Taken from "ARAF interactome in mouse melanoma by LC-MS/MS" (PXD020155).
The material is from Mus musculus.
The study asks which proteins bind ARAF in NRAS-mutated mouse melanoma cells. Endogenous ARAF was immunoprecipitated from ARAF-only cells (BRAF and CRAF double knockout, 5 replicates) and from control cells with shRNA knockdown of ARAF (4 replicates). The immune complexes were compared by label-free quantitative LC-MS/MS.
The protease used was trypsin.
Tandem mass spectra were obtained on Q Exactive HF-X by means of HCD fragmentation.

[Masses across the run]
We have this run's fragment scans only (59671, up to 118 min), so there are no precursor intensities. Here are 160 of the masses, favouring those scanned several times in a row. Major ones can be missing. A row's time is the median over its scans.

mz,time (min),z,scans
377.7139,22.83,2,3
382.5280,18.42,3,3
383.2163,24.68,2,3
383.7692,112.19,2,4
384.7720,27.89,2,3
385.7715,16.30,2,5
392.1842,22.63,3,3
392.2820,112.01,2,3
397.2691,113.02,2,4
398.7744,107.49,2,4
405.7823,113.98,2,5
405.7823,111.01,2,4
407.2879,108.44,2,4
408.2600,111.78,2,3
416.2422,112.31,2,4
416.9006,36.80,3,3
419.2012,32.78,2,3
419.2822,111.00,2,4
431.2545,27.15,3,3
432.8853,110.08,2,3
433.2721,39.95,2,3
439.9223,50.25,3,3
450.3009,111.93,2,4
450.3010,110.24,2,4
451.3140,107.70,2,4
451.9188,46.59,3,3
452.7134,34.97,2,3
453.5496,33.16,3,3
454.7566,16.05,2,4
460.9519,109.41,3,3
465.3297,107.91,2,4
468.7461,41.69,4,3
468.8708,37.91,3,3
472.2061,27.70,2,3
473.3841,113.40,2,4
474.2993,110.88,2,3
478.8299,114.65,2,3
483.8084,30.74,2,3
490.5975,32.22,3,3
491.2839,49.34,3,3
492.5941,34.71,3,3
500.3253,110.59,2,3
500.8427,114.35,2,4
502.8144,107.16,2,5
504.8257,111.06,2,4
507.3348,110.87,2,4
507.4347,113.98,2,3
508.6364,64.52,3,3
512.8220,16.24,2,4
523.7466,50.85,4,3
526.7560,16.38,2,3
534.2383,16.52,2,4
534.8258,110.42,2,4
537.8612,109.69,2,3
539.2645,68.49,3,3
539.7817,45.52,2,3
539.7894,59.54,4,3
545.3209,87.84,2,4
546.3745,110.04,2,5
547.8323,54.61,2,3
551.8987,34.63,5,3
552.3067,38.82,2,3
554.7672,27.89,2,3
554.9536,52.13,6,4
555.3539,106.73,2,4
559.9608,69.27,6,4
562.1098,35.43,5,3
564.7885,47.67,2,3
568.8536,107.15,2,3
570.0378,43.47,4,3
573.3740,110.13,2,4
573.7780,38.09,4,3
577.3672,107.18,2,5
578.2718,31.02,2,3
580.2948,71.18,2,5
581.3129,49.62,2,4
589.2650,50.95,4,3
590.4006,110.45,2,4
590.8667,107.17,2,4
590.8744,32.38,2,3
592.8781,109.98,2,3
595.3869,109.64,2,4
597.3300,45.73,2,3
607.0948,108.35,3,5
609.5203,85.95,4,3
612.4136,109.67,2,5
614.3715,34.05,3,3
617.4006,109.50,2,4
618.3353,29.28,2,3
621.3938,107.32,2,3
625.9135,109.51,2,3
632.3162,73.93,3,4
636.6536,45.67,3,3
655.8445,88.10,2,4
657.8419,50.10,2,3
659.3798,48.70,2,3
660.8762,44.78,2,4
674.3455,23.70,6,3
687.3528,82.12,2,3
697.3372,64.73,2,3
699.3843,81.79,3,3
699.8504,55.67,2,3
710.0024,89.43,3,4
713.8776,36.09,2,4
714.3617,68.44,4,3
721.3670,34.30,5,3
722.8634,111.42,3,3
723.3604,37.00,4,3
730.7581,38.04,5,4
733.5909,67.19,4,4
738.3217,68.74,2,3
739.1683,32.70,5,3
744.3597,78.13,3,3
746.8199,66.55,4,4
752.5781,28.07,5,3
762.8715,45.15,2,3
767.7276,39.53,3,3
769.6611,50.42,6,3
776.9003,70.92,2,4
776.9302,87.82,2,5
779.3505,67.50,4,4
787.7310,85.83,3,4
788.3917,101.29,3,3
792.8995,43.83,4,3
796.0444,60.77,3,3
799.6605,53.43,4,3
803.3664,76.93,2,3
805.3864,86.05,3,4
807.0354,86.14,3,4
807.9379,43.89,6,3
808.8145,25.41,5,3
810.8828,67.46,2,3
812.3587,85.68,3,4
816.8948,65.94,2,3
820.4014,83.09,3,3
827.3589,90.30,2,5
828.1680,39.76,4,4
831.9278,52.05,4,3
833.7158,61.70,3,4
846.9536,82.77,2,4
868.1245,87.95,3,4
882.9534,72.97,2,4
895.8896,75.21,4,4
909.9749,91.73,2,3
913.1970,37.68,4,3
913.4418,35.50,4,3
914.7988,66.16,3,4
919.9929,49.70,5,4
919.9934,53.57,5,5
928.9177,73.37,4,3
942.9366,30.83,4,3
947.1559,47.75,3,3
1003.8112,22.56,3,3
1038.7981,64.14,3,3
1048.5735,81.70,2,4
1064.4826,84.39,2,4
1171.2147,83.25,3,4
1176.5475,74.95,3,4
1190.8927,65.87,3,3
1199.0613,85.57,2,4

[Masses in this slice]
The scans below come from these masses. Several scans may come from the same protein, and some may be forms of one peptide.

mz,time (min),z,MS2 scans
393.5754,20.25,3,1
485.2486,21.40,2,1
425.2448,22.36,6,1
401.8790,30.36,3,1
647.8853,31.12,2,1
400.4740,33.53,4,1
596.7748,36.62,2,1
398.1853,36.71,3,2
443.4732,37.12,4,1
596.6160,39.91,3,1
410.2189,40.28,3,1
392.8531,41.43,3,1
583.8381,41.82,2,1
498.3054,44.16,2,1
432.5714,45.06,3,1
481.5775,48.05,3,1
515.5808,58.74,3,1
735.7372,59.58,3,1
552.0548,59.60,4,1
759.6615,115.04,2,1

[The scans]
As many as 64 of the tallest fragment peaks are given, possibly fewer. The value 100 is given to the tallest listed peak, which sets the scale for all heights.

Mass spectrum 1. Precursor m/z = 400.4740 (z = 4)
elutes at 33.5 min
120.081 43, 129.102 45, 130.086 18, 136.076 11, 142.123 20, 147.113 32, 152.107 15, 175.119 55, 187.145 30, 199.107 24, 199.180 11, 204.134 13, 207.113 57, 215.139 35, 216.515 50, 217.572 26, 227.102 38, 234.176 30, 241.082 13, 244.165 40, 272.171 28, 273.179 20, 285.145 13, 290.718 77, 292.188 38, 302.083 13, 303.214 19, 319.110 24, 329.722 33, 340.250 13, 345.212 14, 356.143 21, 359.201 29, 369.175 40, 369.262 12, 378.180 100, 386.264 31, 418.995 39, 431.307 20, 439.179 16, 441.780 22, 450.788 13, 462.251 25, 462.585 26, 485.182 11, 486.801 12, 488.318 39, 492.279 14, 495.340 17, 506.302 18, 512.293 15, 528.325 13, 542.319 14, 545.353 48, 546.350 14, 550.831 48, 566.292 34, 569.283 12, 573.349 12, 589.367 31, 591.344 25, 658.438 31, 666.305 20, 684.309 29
Shortlist:
- LTPEEEEILNKKR [confident, 99%]
Protein: Small ribosomal subunit protein eS8 (Rps8, P62242)
Fragment annotation: {"175.119": "y(1)", "545.353": "y(4)", "215.139": "b(2)", "329.722": "y(5)^2", "658.438": "y(5)", "386.264": "y(6)^2", "187.145": "a(2)", "462.585": "y(11)^3 isotope", "462.251": "y(11)^3", "441.780": "y(7)-18^2", "356.143": "internal PEE", "431.307": "y(3)", "273.179": "y(4)^2", "303.214": "y(2)", "506.302": "y(8)-18^2", "528.325": "y(4)-17", "450.788": "y(7)^2"}

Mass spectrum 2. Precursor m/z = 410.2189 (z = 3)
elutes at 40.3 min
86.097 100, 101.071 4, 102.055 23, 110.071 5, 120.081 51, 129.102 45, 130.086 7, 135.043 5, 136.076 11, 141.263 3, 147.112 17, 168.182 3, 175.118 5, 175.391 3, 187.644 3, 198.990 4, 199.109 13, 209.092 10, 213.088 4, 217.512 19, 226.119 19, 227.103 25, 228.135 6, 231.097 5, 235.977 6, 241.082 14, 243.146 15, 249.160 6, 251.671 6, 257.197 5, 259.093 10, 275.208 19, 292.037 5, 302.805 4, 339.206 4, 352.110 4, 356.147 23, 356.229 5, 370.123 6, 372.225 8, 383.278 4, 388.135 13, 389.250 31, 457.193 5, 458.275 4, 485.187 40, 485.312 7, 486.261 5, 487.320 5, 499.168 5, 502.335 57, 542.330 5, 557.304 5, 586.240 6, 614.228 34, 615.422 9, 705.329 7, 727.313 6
Shortlist:
- PEEEEILNKK [confident, 99%]
Protein: Small ribosomal subunit protein eS8 (Rps8, P62242)
Fragment annotation: {"86.097": "immonium L/I", "502.335": "y(4)", "129.102": "y(1)-18", "485.187": "b(4)", "614.228": "b(5)", "389.250": "y(3)", "227.103": "b(2)", "356.147": "b(3)", "102.055": "immonium E", "275.208": "y(2)", "147.112": "y(1)", "243.146": "internal NK", "241.082": "internal EE-18", "199.109": "a(2)", "388.135": "internal EEE", "209.092": "b(2)-18", "259.093": "internal EE", "615.422": "y(5)", "372.225": "y(3)-17", "485.312": "y(4)-17", "130.086": "y(1)-17", "586.240": "a(5)", "370.123": "internal EEE-18", "228.135": "internal LN", "251.671": "y(4)^2", "727.313": "b(6)", "231.097": "internal EE-28", "257.197": "y(2)-18", "356.229": "internal LNK", "457.193": "a(4)"}

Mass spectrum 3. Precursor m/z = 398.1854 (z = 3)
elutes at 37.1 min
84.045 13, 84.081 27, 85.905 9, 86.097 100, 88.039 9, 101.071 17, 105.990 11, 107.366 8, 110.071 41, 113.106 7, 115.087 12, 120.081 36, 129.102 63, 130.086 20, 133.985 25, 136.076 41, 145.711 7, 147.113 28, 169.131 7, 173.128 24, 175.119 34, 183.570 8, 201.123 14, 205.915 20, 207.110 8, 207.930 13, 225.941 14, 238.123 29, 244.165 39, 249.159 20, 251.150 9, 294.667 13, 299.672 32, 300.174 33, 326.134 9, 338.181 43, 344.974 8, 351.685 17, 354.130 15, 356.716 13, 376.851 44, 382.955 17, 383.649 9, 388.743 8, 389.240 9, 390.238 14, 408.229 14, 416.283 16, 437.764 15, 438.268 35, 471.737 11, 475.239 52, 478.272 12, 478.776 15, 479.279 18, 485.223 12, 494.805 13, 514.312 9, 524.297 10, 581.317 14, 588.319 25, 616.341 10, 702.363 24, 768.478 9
Shortlist:
- M[+15.9949]DDLNLHYR [confident, 99%]
Protein: SPRY domain containing 3 (Spryd3, E9Q9B3)
Fragment annotation: {"86.097": "immonium L/I", "475.239": "y(3)", "376.851": "precursor-64^3", "338.181": "y(2)", "110.071": "immonium H", "136.076": "immonium Y", "175.119": "y(1)", "238.123": "y(3)^2", "588.319": "y(4)", "702.363": "y(5)", "351.685": "y(5)^2", "408.229": "y(6)^2", "294.667": "y(4)^2", "478.272": "internal LNLH", "88.039": "immonium D"}

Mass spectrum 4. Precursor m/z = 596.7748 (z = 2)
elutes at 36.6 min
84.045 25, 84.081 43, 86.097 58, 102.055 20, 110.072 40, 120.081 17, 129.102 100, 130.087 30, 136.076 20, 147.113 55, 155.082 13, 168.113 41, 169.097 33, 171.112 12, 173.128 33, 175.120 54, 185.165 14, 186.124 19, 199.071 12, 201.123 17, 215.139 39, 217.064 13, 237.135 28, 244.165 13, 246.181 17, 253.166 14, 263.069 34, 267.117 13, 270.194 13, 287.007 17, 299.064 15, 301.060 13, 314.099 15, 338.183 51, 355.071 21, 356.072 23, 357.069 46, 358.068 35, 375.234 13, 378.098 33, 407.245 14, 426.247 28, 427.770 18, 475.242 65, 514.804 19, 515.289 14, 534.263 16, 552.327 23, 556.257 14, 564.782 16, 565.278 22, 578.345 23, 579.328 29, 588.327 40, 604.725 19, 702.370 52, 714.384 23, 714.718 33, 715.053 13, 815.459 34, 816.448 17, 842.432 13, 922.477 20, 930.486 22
The same neutral mass as scan 3, in a different charge state and at about the same time. Recurring here: that scan's y(1), y(2), y(3), y(4) and y(5).
Shortlist:
- M[+15.9949]DDLNLHYR [confident, 99%]
Protein: SPRY domain containing 3 (Spryd3, E9Q9B3)
Fragment annotation: {"475.242": "y(3)", "86.097": "immonium L/I", "175.120": "y(1)", "702.370": "y(5)", "338.183": "y(2)", "588.327": "y(4)", "110.072": "immonium H", "815.459": "y(6)", "263.069": "b(2)", "378.098": "b(3)", "930.486": "y(7)", "136.076": "immonium Y", "314.099": "b(3)-64", "199.071": "b(2)-64"}

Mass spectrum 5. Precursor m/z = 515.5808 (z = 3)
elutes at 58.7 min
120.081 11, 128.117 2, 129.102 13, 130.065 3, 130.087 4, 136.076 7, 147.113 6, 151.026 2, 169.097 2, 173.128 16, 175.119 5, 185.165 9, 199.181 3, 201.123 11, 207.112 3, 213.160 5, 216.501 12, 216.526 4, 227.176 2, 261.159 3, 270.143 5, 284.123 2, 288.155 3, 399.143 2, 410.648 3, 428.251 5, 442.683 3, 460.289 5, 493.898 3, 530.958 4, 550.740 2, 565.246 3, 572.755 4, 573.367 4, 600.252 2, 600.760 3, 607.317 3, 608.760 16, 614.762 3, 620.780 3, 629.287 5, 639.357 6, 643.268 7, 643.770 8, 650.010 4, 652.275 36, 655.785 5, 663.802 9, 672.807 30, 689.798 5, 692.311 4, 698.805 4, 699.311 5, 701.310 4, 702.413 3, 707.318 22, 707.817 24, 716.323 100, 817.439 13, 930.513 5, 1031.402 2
Shortlist:
- ISSLLEEQFQQGK and a calcium ion in place of two protons (+37.947 Da), position not fixed by the fragments [probable, 90%]
Protein: Small ribosomal subunit protein eS8 (Rps8, P62242)
Fragment annotation: {"716.323": "y(12)^2", "672.807": "y(11)^2", "707.817": "y(12)-17^2", "707.318": "y(12)-18^2", "173.128": "a(2)", "129.102": "y(1)-18", "120.081": "immonium F", "201.123": "b(2)", "663.802": "y(11)-18^2", "147.113": "y(1)", "270.143": "b(3)-18", "629.287": "y(10)^2", "572.755": "y(9)^2", "130.087": "y(1)-17", "607.317": "y(5)", "620.780": "y(10)-17^2", "199.181": "internal LL-28", "288.155": "b(3)", "1031.402": "y(8)", "227.176": "internal LL"}

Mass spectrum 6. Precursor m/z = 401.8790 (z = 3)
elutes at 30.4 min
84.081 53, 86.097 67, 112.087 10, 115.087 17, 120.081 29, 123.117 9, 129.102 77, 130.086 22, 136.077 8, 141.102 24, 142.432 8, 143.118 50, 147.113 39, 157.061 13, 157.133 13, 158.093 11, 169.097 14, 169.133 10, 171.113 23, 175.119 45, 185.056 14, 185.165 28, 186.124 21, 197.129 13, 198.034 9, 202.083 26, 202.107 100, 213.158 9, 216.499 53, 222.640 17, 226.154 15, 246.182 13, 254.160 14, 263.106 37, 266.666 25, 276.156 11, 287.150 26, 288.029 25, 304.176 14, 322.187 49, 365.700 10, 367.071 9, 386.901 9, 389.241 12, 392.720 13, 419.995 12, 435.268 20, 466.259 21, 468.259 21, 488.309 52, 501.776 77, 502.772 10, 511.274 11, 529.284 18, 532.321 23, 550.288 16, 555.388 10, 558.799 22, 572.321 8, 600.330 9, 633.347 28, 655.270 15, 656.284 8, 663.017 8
Shortlist:
- SNAERNPLFR [confident, 99%]
Protein: Tripartite motif-containing 12C (Trim12c, D3Z3L3)
Fragment annotation: {"501.776": "y(8)^2", "86.097": "immonium L/I", "322.187": "y(2)", "175.119": "y(1)", "120.081": "immonium F", "202.083": "b(2)", "266.666": "y(4)^2", "532.321": "y(4)", "558.799": "y(9)^2", "466.259": "y(7)^2", "435.268": "y(3)", "550.288": "y(9)-17^2", "304.176": "y(2)-18", "185.056": "b(2)-17", "158.093": "y(1)-17", "112.087": "immonium R-17"}

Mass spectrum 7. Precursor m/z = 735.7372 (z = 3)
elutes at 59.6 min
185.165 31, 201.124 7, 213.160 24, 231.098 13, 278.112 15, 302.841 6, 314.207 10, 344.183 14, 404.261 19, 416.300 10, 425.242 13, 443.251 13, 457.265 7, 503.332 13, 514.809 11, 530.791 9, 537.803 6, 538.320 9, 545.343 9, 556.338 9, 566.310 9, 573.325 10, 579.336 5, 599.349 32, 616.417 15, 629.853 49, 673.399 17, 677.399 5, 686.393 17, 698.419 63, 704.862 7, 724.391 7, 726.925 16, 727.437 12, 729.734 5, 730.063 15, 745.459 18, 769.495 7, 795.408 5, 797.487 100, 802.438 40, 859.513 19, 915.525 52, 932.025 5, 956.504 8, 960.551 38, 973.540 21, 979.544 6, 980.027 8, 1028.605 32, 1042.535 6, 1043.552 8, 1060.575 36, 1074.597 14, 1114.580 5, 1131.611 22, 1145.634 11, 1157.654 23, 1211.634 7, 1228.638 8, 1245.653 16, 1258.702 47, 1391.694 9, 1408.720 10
Shortlist:
- TRIIDVVYNASNNELVRTK [confident, 99%]
Protein: Small ribosomal subunit protein eS8 (Rps8, P62242)
Fragment annotation: {"797.487": "b(7)", "698.419": "b(6)", "960.551": "b(8)", "1060.575": "y(9)", "599.349": "b(5)", "1131.611": "y(10)", "973.540": "y(8)", "404.261": "y(3)", "859.513": "y(7)", "745.459": "y(6)", "1245.653": "y(11)", "730.063": "precursor-17^3", "616.417": "y(5)", "278.112": "internal YN", "1074.597": "b(9)", "503.332": "y(4)", "727.437": "y(6)-18", "1145.634": "b(10)", "573.325": "b(10)^2", "1408.720": "y(12)", "530.791": "y(9)^2", "566.310": "y(10)^2", "1391.694": "y(12)-17", "1228.638": "y(11)-17", "1043.552": "y(9)-17", "956.504": "y(8)-17", "704.862": "y(12)^2", "769.495": "a(7)", "537.803": "b(9)^2", "1114.580": "y(10)-17", "795.408": "b(14)^2", "729.734": "precursor-18^3"}
Apparently also in the isolation window: VLTELLEQERLK (2+), giving b(2) 213.160, b(3) 314.207, y(3) 416.300, b(4) 443.251, y(4) 545.343, b(5) 556.338, y(5) 673.399, y(6) 802.438, y(7) 915.525, y(8) 1028.605, y(9) 1157.654, y(10) 1258.702

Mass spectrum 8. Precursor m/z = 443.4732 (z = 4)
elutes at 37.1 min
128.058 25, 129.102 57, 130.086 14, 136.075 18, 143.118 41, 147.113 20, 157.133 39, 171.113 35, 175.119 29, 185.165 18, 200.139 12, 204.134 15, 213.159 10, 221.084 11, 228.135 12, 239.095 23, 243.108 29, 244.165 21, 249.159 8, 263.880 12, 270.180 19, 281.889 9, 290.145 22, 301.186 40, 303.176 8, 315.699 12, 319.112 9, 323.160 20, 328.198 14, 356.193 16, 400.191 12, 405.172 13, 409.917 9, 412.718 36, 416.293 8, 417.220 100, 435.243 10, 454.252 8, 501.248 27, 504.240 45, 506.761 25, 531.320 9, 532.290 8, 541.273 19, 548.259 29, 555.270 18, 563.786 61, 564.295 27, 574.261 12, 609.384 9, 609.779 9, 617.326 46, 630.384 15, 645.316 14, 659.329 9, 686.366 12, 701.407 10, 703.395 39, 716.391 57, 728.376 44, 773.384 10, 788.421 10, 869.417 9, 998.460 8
Shortlist:
- KEWLRSPDNPMNQR [probable, 90%]
Protein: Coiled-coil domain-containing protein 124 (Ccdc124, Q9D8X2)
Fragment annotation: {"417.220": "y(3)", "563.786": "b(9)^2", "175.119": "y(1)", "548.259": "y(4)", "506.761": "b(8)^2", "323.160": "y(5)^2", "555.270": "b(9)-17^2", "645.316": "y(5)", "400.191": "y(3)-17", "303.176": "y(2)"}

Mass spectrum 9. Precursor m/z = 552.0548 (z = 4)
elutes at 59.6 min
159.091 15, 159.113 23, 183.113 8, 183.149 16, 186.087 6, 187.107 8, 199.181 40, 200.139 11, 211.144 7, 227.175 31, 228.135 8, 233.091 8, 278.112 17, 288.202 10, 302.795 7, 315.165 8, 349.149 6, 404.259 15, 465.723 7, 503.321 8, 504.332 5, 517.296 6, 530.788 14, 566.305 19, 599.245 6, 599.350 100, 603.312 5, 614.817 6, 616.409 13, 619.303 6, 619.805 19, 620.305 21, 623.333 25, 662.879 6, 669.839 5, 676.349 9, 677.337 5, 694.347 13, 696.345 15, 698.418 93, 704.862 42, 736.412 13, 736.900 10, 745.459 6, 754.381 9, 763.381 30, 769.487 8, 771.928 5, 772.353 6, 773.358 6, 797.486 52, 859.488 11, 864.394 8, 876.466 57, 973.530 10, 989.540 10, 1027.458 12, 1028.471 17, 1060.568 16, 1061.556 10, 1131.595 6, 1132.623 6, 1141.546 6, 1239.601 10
The same neutral mass as scan 7, in a different charge state and at about the same time. The peaks in common include that scan's y(5), y(6), y(8), y(9), y(9)^2, y(10), y(10)^2 and y(12)^2.
Shortlist:
- TRIIDVVYNASNNELVRTK [confident, 99%]
Protein: Small ribosomal subunit protein eS8 (Rps8, P62242)
Fragment annotation: {"599.350": "b(5)", "698.418": "b(6)", "797.486": "b(7)", "704.862": "y(12)^2", "199.181": "internal II-28", "227.175": "internal II", "623.333": "y(11)^2", "566.305": "y(10)^2", "278.112": "internal YN", "1060.568": "y(9)", "404.259": "y(3)", "696.345": "y(12)-17^2", "530.788": "y(9)^2", "616.409": "y(5)", "859.488": "y(7)", "973.530": "y(8)", "754.381": "y(13)^2", "769.487": "a(7)", "503.321": "y(4)", "614.817": "y(11)-17^2", "1131.595": "y(10)", "186.087": "internal NA", "745.459": "y(6)", "349.149": "internal YNA"}

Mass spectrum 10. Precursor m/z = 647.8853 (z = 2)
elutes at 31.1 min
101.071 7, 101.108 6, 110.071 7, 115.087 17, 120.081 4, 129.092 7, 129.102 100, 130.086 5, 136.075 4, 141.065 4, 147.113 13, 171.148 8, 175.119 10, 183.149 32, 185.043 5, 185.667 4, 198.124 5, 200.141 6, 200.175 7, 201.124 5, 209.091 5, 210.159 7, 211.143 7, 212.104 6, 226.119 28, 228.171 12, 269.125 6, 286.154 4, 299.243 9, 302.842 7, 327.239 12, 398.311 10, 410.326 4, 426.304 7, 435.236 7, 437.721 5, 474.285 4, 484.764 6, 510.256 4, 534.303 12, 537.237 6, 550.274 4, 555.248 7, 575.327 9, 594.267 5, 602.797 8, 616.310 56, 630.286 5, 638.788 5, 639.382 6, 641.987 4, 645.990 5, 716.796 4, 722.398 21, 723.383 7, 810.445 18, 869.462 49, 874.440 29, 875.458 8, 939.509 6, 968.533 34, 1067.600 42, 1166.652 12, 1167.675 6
Shortlist:
- KVVVFFTRNGK [confident, 99%]
Protein: SPRY domain containing 3 (Spryd3, E9Q9B3)
Fragment annotation: {"129.102": "y(1)-18", "869.462": "y(7)", "1067.600": "y(9)", "968.533": "y(8)", "722.398": "y(6)", "147.113": "y(1)", "228.171": "b(2)", "327.239": "b(3)", "534.303": "y(9)^2", "398.311": "a(4)", "575.327": "y(5)", "299.243": "a(3)", "426.304": "b(4)", "211.143": "b(2)-17", "210.159": "b(2)-18", "435.236": "y(7)^2", "200.175": "a(2)", "484.764": "y(8)^2", "101.108": "a(1)", "130.086": "y(1)-17", "120.081": "immonium F"}

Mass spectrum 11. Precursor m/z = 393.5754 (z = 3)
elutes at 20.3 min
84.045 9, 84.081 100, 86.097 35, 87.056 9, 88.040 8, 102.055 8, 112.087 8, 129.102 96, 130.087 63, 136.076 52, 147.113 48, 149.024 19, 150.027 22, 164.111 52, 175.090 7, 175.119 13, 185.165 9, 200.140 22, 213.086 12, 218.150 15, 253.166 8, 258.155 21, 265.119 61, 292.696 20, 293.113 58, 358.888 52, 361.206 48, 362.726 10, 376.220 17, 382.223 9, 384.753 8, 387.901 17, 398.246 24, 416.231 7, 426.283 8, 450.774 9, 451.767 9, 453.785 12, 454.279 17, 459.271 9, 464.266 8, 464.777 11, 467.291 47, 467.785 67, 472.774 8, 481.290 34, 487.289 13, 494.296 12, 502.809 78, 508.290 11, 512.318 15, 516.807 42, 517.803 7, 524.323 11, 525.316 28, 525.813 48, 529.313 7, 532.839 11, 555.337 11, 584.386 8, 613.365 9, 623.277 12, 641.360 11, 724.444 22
Shortlist:
- NLRPNRPLAK [confident, 99%]
Protein: E3 ubiquitin-protein ligase TRIM11 (Trim11, Q99PQ2)
Fragment annotation: {"84.081": "immonium K-17", "129.102": "y(1)-18", "467.785": "y(8)-17^2", "130.087": "y(1)-17", "147.113": "y(1)", "516.807": "b(9)^2", "86.097": "immonium L/I", "481.290": "b(4)", "398.246": "y(7)^2", "200.140": "a(2)", "292.696": "y(5)^2", "376.220": "b(6)^2", "387.901": "precursor-17^3", "218.150": "y(2)", "508.290": "b(9)-17^2", "532.839": "y(9)^2", "524.323": "y(9)-17^2", "87.056": "a(1)", "584.386": "y(5)", "472.774": "b(8)-17^2", "112.087": "immonium R-17", "464.266": "b(4)-17", "416.231": "b(7)-17^2"}

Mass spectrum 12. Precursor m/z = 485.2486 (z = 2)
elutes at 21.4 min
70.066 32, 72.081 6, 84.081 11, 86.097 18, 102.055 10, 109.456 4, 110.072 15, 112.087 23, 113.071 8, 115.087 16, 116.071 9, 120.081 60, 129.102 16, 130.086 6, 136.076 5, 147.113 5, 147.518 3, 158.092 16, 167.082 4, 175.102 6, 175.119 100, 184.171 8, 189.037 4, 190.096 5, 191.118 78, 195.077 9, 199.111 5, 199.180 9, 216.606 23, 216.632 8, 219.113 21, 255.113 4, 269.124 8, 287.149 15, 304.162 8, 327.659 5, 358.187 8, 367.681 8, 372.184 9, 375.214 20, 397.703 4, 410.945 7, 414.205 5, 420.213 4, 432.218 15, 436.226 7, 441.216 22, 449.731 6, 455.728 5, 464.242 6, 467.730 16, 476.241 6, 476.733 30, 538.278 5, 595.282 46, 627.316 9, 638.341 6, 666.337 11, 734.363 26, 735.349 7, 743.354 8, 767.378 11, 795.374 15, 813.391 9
Shortlist:
- AFRYQER [confident, 99%]
Protein: SPRY domain containing 3 (Spryd3, E9Q9B3)
Fragment annotation: {"175.119": "y(1)", "191.118": "a(2)", "120.081": "immonium F", "595.282": "y(4)", "476.733": "precursor-17^2", "734.363": "y(5)-17", "112.087": "immonium R-17", "441.216": "y(6)-17^2", "219.113": "b(2)", "375.214": "b(3)", "158.092": "y(1)-17", "795.374": "b(6)", "432.218": "y(3)", "666.337": "b(5)", "102.055": "immonium E", "304.162": "y(2)", "358.187": "b(3)-17", "367.681": "y(5)-17^2", "476.241": "precursor-18^2", "449.731": "y(6)^2", "638.341": "a(5)", "136.076": "immonium Y", "538.278": "b(4)", "414.205": "y(3)-18"}

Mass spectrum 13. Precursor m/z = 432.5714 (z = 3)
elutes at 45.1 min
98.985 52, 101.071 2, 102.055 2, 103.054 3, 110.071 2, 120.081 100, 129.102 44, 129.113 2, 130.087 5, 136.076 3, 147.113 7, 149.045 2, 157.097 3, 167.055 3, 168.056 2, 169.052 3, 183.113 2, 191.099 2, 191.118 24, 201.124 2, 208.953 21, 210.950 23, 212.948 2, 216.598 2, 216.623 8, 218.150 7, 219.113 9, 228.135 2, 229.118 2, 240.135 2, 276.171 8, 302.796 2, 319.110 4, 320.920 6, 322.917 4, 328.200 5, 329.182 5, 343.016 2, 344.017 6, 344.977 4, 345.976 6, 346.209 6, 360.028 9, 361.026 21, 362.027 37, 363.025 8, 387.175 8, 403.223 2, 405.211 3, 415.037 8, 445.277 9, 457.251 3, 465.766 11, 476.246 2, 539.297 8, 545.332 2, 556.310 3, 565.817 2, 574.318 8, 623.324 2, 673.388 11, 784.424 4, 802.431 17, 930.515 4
Shortlist:
- FAFKEVEVQAK [confident, 99%]
Protein: pre-rRNA 2'-O-ribose RNA methyltransferase FTSJ3 (Ftsj3, Q9DBE9)
Fragment annotation: {"120.081": "immonium F", "129.102": "y(1)-18", "191.118": "a(2)", "802.431": "y(7)", "465.766": "y(8)^2", "673.388": "y(6)", "219.113": "b(2)", "445.277": "y(4)", "276.171": "internal FK", "574.318": "y(5)", "539.297": "y(9)^2", "218.150": "y(2)", "147.113": "y(1)", "346.209": "y(3)", "328.200": "y(3)-18", "130.087": "y(1)-17", "329.182": "y(3)-17", "784.424": "y(7)-18", "457.251": "y(8)-17^2", "556.310": "y(5)-18", "405.211": "internal FKE", "102.055": "immonium E", "228.135": "internal VQ", "229.118": "internal EV", "101.071": "immonium Q", "565.817": "y(10)-18^2", "201.124": "y(2)-17", "623.324": "b(5)"}

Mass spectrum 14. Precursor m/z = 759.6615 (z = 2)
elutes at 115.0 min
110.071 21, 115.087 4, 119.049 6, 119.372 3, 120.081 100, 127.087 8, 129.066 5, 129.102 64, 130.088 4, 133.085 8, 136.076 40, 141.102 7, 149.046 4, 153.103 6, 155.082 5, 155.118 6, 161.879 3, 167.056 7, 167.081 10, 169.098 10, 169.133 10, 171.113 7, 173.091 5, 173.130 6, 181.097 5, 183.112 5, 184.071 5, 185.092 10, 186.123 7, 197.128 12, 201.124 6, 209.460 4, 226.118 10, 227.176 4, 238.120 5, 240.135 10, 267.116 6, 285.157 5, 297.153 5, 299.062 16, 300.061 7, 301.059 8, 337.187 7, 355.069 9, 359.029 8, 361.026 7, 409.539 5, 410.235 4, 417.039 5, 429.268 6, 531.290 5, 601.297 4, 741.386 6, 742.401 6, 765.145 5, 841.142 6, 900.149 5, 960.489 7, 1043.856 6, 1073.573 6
Shortlist: unknown

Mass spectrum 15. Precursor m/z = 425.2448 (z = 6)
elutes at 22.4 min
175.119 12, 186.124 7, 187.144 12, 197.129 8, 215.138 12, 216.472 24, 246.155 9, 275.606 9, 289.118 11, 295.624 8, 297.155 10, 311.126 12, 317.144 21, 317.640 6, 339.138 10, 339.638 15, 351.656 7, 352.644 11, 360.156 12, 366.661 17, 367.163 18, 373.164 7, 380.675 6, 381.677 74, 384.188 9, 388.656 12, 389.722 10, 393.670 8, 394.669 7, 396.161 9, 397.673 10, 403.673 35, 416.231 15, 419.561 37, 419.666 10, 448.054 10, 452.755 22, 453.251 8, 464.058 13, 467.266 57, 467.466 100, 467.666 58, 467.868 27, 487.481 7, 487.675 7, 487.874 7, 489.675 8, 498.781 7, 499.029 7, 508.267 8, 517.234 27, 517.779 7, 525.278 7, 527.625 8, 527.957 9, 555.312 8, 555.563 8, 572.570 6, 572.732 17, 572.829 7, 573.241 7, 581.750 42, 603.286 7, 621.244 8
Shortlist: not identified

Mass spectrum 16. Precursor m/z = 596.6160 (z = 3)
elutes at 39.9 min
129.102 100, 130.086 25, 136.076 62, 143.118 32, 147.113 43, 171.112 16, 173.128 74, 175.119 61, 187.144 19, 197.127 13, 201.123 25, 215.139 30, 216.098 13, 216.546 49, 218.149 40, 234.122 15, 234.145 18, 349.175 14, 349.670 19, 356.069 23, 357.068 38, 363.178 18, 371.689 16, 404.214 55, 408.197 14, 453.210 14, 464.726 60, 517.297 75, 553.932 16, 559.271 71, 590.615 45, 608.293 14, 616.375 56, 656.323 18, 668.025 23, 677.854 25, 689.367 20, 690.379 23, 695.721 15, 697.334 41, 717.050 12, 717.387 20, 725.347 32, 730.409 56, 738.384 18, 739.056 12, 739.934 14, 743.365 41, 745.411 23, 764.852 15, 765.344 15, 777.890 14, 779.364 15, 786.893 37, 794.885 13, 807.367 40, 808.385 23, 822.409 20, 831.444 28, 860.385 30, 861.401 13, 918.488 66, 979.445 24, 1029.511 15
Shortlist:
- ELERERDYPFYDR [probable, 90%]
Protein: RNA-binding protein 15 (Rbm15, Q0VBL3)
Fragment annotation: {"136.076": "immonium Y", "175.119": "y(1)", "464.726": "b(7)^2", "590.615": "precursor-18^3", "697.334": "y(5)", "807.367": "b(12)^2", "215.139": "a(2)", "860.385": "y(6)", "764.852": "y(11)-17^2", "453.210": "y(3)", "349.175": "y(5)^2"}

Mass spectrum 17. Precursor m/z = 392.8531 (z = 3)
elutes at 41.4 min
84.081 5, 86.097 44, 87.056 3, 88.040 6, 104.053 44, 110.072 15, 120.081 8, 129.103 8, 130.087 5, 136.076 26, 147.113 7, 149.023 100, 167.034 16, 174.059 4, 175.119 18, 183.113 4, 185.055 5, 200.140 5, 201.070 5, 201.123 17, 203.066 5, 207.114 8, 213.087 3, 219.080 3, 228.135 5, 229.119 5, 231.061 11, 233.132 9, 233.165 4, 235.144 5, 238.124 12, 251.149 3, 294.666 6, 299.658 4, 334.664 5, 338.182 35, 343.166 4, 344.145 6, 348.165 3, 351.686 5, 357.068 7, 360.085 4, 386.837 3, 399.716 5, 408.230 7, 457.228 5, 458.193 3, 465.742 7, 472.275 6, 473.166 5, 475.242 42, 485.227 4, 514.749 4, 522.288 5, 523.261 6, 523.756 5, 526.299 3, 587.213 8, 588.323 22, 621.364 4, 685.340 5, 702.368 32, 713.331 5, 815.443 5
Compared with scan 3, the neutral mass is about 16.00 Da lighter. Recurring here: scan 3's y(2), y(3), y(3)^2, y(4), y(4)^2, y(5), y(5)^2 and y(6)^2.
Shortlist:
- MDDLNLHYR [confident, 99%]
Protein: SPRY domain containing 3 (Spryd3, E9Q9B3)
Fragment annotation: {"104.053": "immonium M", "86.097": "immonium L/I", "475.242": "y(3)", "338.182": "y(2)", "702.368": "y(5)", "136.076": "immonium Y", "588.323": "y(4)", "175.119": "y(1)", "201.123": "internal DL-28", "110.072": "immonium H", "238.124": "y(3)^2", "231.061": "internal DD", "408.230": "y(6)^2", "465.742": "y(7)^2", "88.040": "immonium D", "523.261": "y(8)^2", "294.666": "y(4)^2", "344.145": "internal DDL", "203.066": "internal DD-28", "229.119": "internal DL", "399.716": "y(6)-17^2", "685.340": "y(5)-17", "815.443": "y(6)", "228.135": "internal LN", "457.228": "y(7)-17^2", "351.686": "y(5)^2", "200.140": "internal LN-28", "514.749": "y(8)-17^2", "219.080": "a(2)", "87.056": "immonium N", "251.149": "internal LH"}

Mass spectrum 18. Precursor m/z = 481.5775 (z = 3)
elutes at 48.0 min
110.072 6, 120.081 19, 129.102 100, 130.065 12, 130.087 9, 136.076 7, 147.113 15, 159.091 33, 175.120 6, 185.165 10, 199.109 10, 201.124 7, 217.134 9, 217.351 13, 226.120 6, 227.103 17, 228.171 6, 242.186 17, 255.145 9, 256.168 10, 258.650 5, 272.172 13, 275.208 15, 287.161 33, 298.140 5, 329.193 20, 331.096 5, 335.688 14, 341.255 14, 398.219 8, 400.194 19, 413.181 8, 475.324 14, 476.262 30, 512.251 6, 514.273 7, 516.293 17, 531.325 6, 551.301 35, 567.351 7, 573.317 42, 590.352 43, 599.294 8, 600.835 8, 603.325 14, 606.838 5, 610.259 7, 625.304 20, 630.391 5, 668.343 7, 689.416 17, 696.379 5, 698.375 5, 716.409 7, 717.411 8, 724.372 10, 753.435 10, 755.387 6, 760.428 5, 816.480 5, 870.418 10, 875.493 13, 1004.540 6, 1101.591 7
Shortlist:
- IFHGSGVGDPFGPR [confident, 99%]
Protein: SPRY domain containing 3 (Spryd3, E9Q9B3)
Fragment annotation: {"573.317": "y(5)", "287.161": "y(5)^2", "476.262": "y(4)", "329.193": "y(3)", "120.081": "immonium F", "272.172": "y(2)", "870.418": "b(9)", "255.145": "y(2)-17", "599.294": "b(6)", "398.219": "b(3)", "110.072": "immonium H", "175.120": "y(1)", "755.387": "b(8)"}
Apparently also in the isolation window: RQDPQVLSPFPR (3+), giving b(3) 400.194, y(4) 516.293, y(5) 603.325, b(5) 625.304, y(6) 716.409, b(6) 724.372

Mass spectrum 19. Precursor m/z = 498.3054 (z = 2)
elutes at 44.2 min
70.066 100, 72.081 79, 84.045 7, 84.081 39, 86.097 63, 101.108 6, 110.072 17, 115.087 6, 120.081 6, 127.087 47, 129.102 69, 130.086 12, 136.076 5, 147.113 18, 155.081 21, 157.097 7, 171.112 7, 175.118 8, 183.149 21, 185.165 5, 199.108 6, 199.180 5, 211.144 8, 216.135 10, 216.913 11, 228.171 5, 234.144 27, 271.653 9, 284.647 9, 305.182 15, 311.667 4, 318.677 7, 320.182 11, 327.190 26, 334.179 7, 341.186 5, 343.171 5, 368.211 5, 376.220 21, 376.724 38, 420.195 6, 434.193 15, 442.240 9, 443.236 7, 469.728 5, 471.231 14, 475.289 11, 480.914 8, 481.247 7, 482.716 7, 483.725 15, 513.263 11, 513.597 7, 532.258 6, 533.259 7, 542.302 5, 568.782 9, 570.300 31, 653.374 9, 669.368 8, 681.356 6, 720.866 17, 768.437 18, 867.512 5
Compared with scan 10, the neutral mass is about 299.16 Da lighter. Recurring here: that scan's b(2). Moved by the same mass: that scan's y(7) to 570.300 (y(4) here), y(8) to 669.368 (y(5) here), y(9) to 768.437 (y(6) here).
Shortlist:
- KVVVFFTR [confident, 99%]
Protein: SPRY domain containing 3 (Spryd3, E9Q9B3)
Fragment annotation: {"72.081": "immonium V", "84.081": "immonium K-17", "570.300": "y(4)", "768.437": "y(6)", "669.368": "y(5)", "211.144": "b(2)-17", "175.118": "y(1)", "120.081": "immonium F", "101.108": "a(1)", "228.171": "b(2)", "867.512": "y(7)"}
Apparently also in the isolation window: VGERQPLLGPPESMREHVVAASK (5+), giving y(1) 147.113, b(2) 157.097, y(2) 234.144, y(3) 305.182, y(4) 376.220, b(4) 442.240, y(5) 475.289

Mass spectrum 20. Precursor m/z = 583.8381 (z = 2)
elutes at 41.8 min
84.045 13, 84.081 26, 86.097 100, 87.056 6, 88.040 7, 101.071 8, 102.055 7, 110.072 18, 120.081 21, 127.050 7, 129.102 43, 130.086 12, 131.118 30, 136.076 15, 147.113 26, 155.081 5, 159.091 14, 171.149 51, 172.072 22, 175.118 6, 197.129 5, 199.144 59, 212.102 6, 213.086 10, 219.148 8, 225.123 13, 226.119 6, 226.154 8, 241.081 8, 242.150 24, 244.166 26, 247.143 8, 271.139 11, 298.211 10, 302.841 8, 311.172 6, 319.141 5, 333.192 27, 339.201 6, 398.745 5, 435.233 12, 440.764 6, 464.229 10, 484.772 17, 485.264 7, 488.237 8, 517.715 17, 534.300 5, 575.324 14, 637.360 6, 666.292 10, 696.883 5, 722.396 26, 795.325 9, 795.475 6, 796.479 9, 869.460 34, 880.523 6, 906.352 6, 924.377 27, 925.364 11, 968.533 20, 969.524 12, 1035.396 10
Relative to scan 10, the neutral mass is about 128.09 Da lighter. Shared peaks include scan 10's y(1), y(5), y(6), y(7), y(7)^2, y(8), y(8)^2 and y(9)^2. Moved by the same mass: scan 10's b(3) to 199.144 (b(2) here), b(4) to 298.211 (b(3) here).
Shortlist:
- VVVFFTRNGK [confident, 99%]
Protein: SPRY domain containing 3 (Spryd3, E9Q9B3)
Fragment annotation: {"199.144": "b(2)", "171.149": "a(2)", "129.102": "y(1)-18", "869.460": "y(7)", "722.396": "y(6)", "84.081": "immonium K-17", "147.113": "y(1)", "120.081": "immonium F", "968.533": "y(8)", "484.772": "y(8)^2", "575.324": "y(5)", "435.233": "y(7)^2", "130.086": "y(1)-17", "298.211": "b(3)", "87.056": "immonium N", "534.300": "y(9)^2"}

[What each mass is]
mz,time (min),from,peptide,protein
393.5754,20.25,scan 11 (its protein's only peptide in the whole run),NLRPNRPLAK,Trim11 (rests on one peptide)
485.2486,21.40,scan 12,AFRYQER,Spryd3
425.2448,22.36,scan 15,no label,-
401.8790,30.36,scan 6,SNAERNPLFR,Trim12c
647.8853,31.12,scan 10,KVVVFFTRNGK,Spryd3
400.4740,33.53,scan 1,LTPEEEEILNKKR,Rps8
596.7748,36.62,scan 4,M[+15.9949]DDLNLHYR,Spryd3
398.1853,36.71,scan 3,M[+15.9949]DDLNLHYR,Spryd3
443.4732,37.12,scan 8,KEWLRSPDNPMNQR,Ccdc124
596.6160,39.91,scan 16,ELERERDYPFYDR,Rbm15
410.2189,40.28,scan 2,PEEEEILNKK,Rps8
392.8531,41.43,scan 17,MDDLNLHYR,Spryd3
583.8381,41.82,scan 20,VVVFFTRNGK,Spryd3
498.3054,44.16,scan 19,KVVVFFTR,Spryd3
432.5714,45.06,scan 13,FAFKEVEVQAK,Ftsj3
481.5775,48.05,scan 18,IFHGSGVGDPFGPR,Spryd3
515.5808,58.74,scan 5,"ISSLLEEQFQQGK and a calcium ion in place of two protons (+37.947 Da), position not fixed by the fragments",Rps8
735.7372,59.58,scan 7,TRIIDVVYNASNNELVRTK,Rps8
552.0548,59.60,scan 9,TRIIDVVYNASNNELVRTK,Rps8
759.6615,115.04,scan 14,no label,-

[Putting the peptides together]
- Scans 1, 2, 5, 7 and 9: 4 peptides of Small ribosomal subunit protein eS8 (Rps8, P62242). These scans cover residues 76-94, 129-141 and 158-170 of its 208 residues.
- Scans 3, 4, 10, 12, 17, 18, 19 and 20: 6 peptides of SPRY domain containing 3 (Spryd3, E9Q9B3). These scans cover residues 15-23, 39-45, 305-318 and 396-406 of its 442 residues.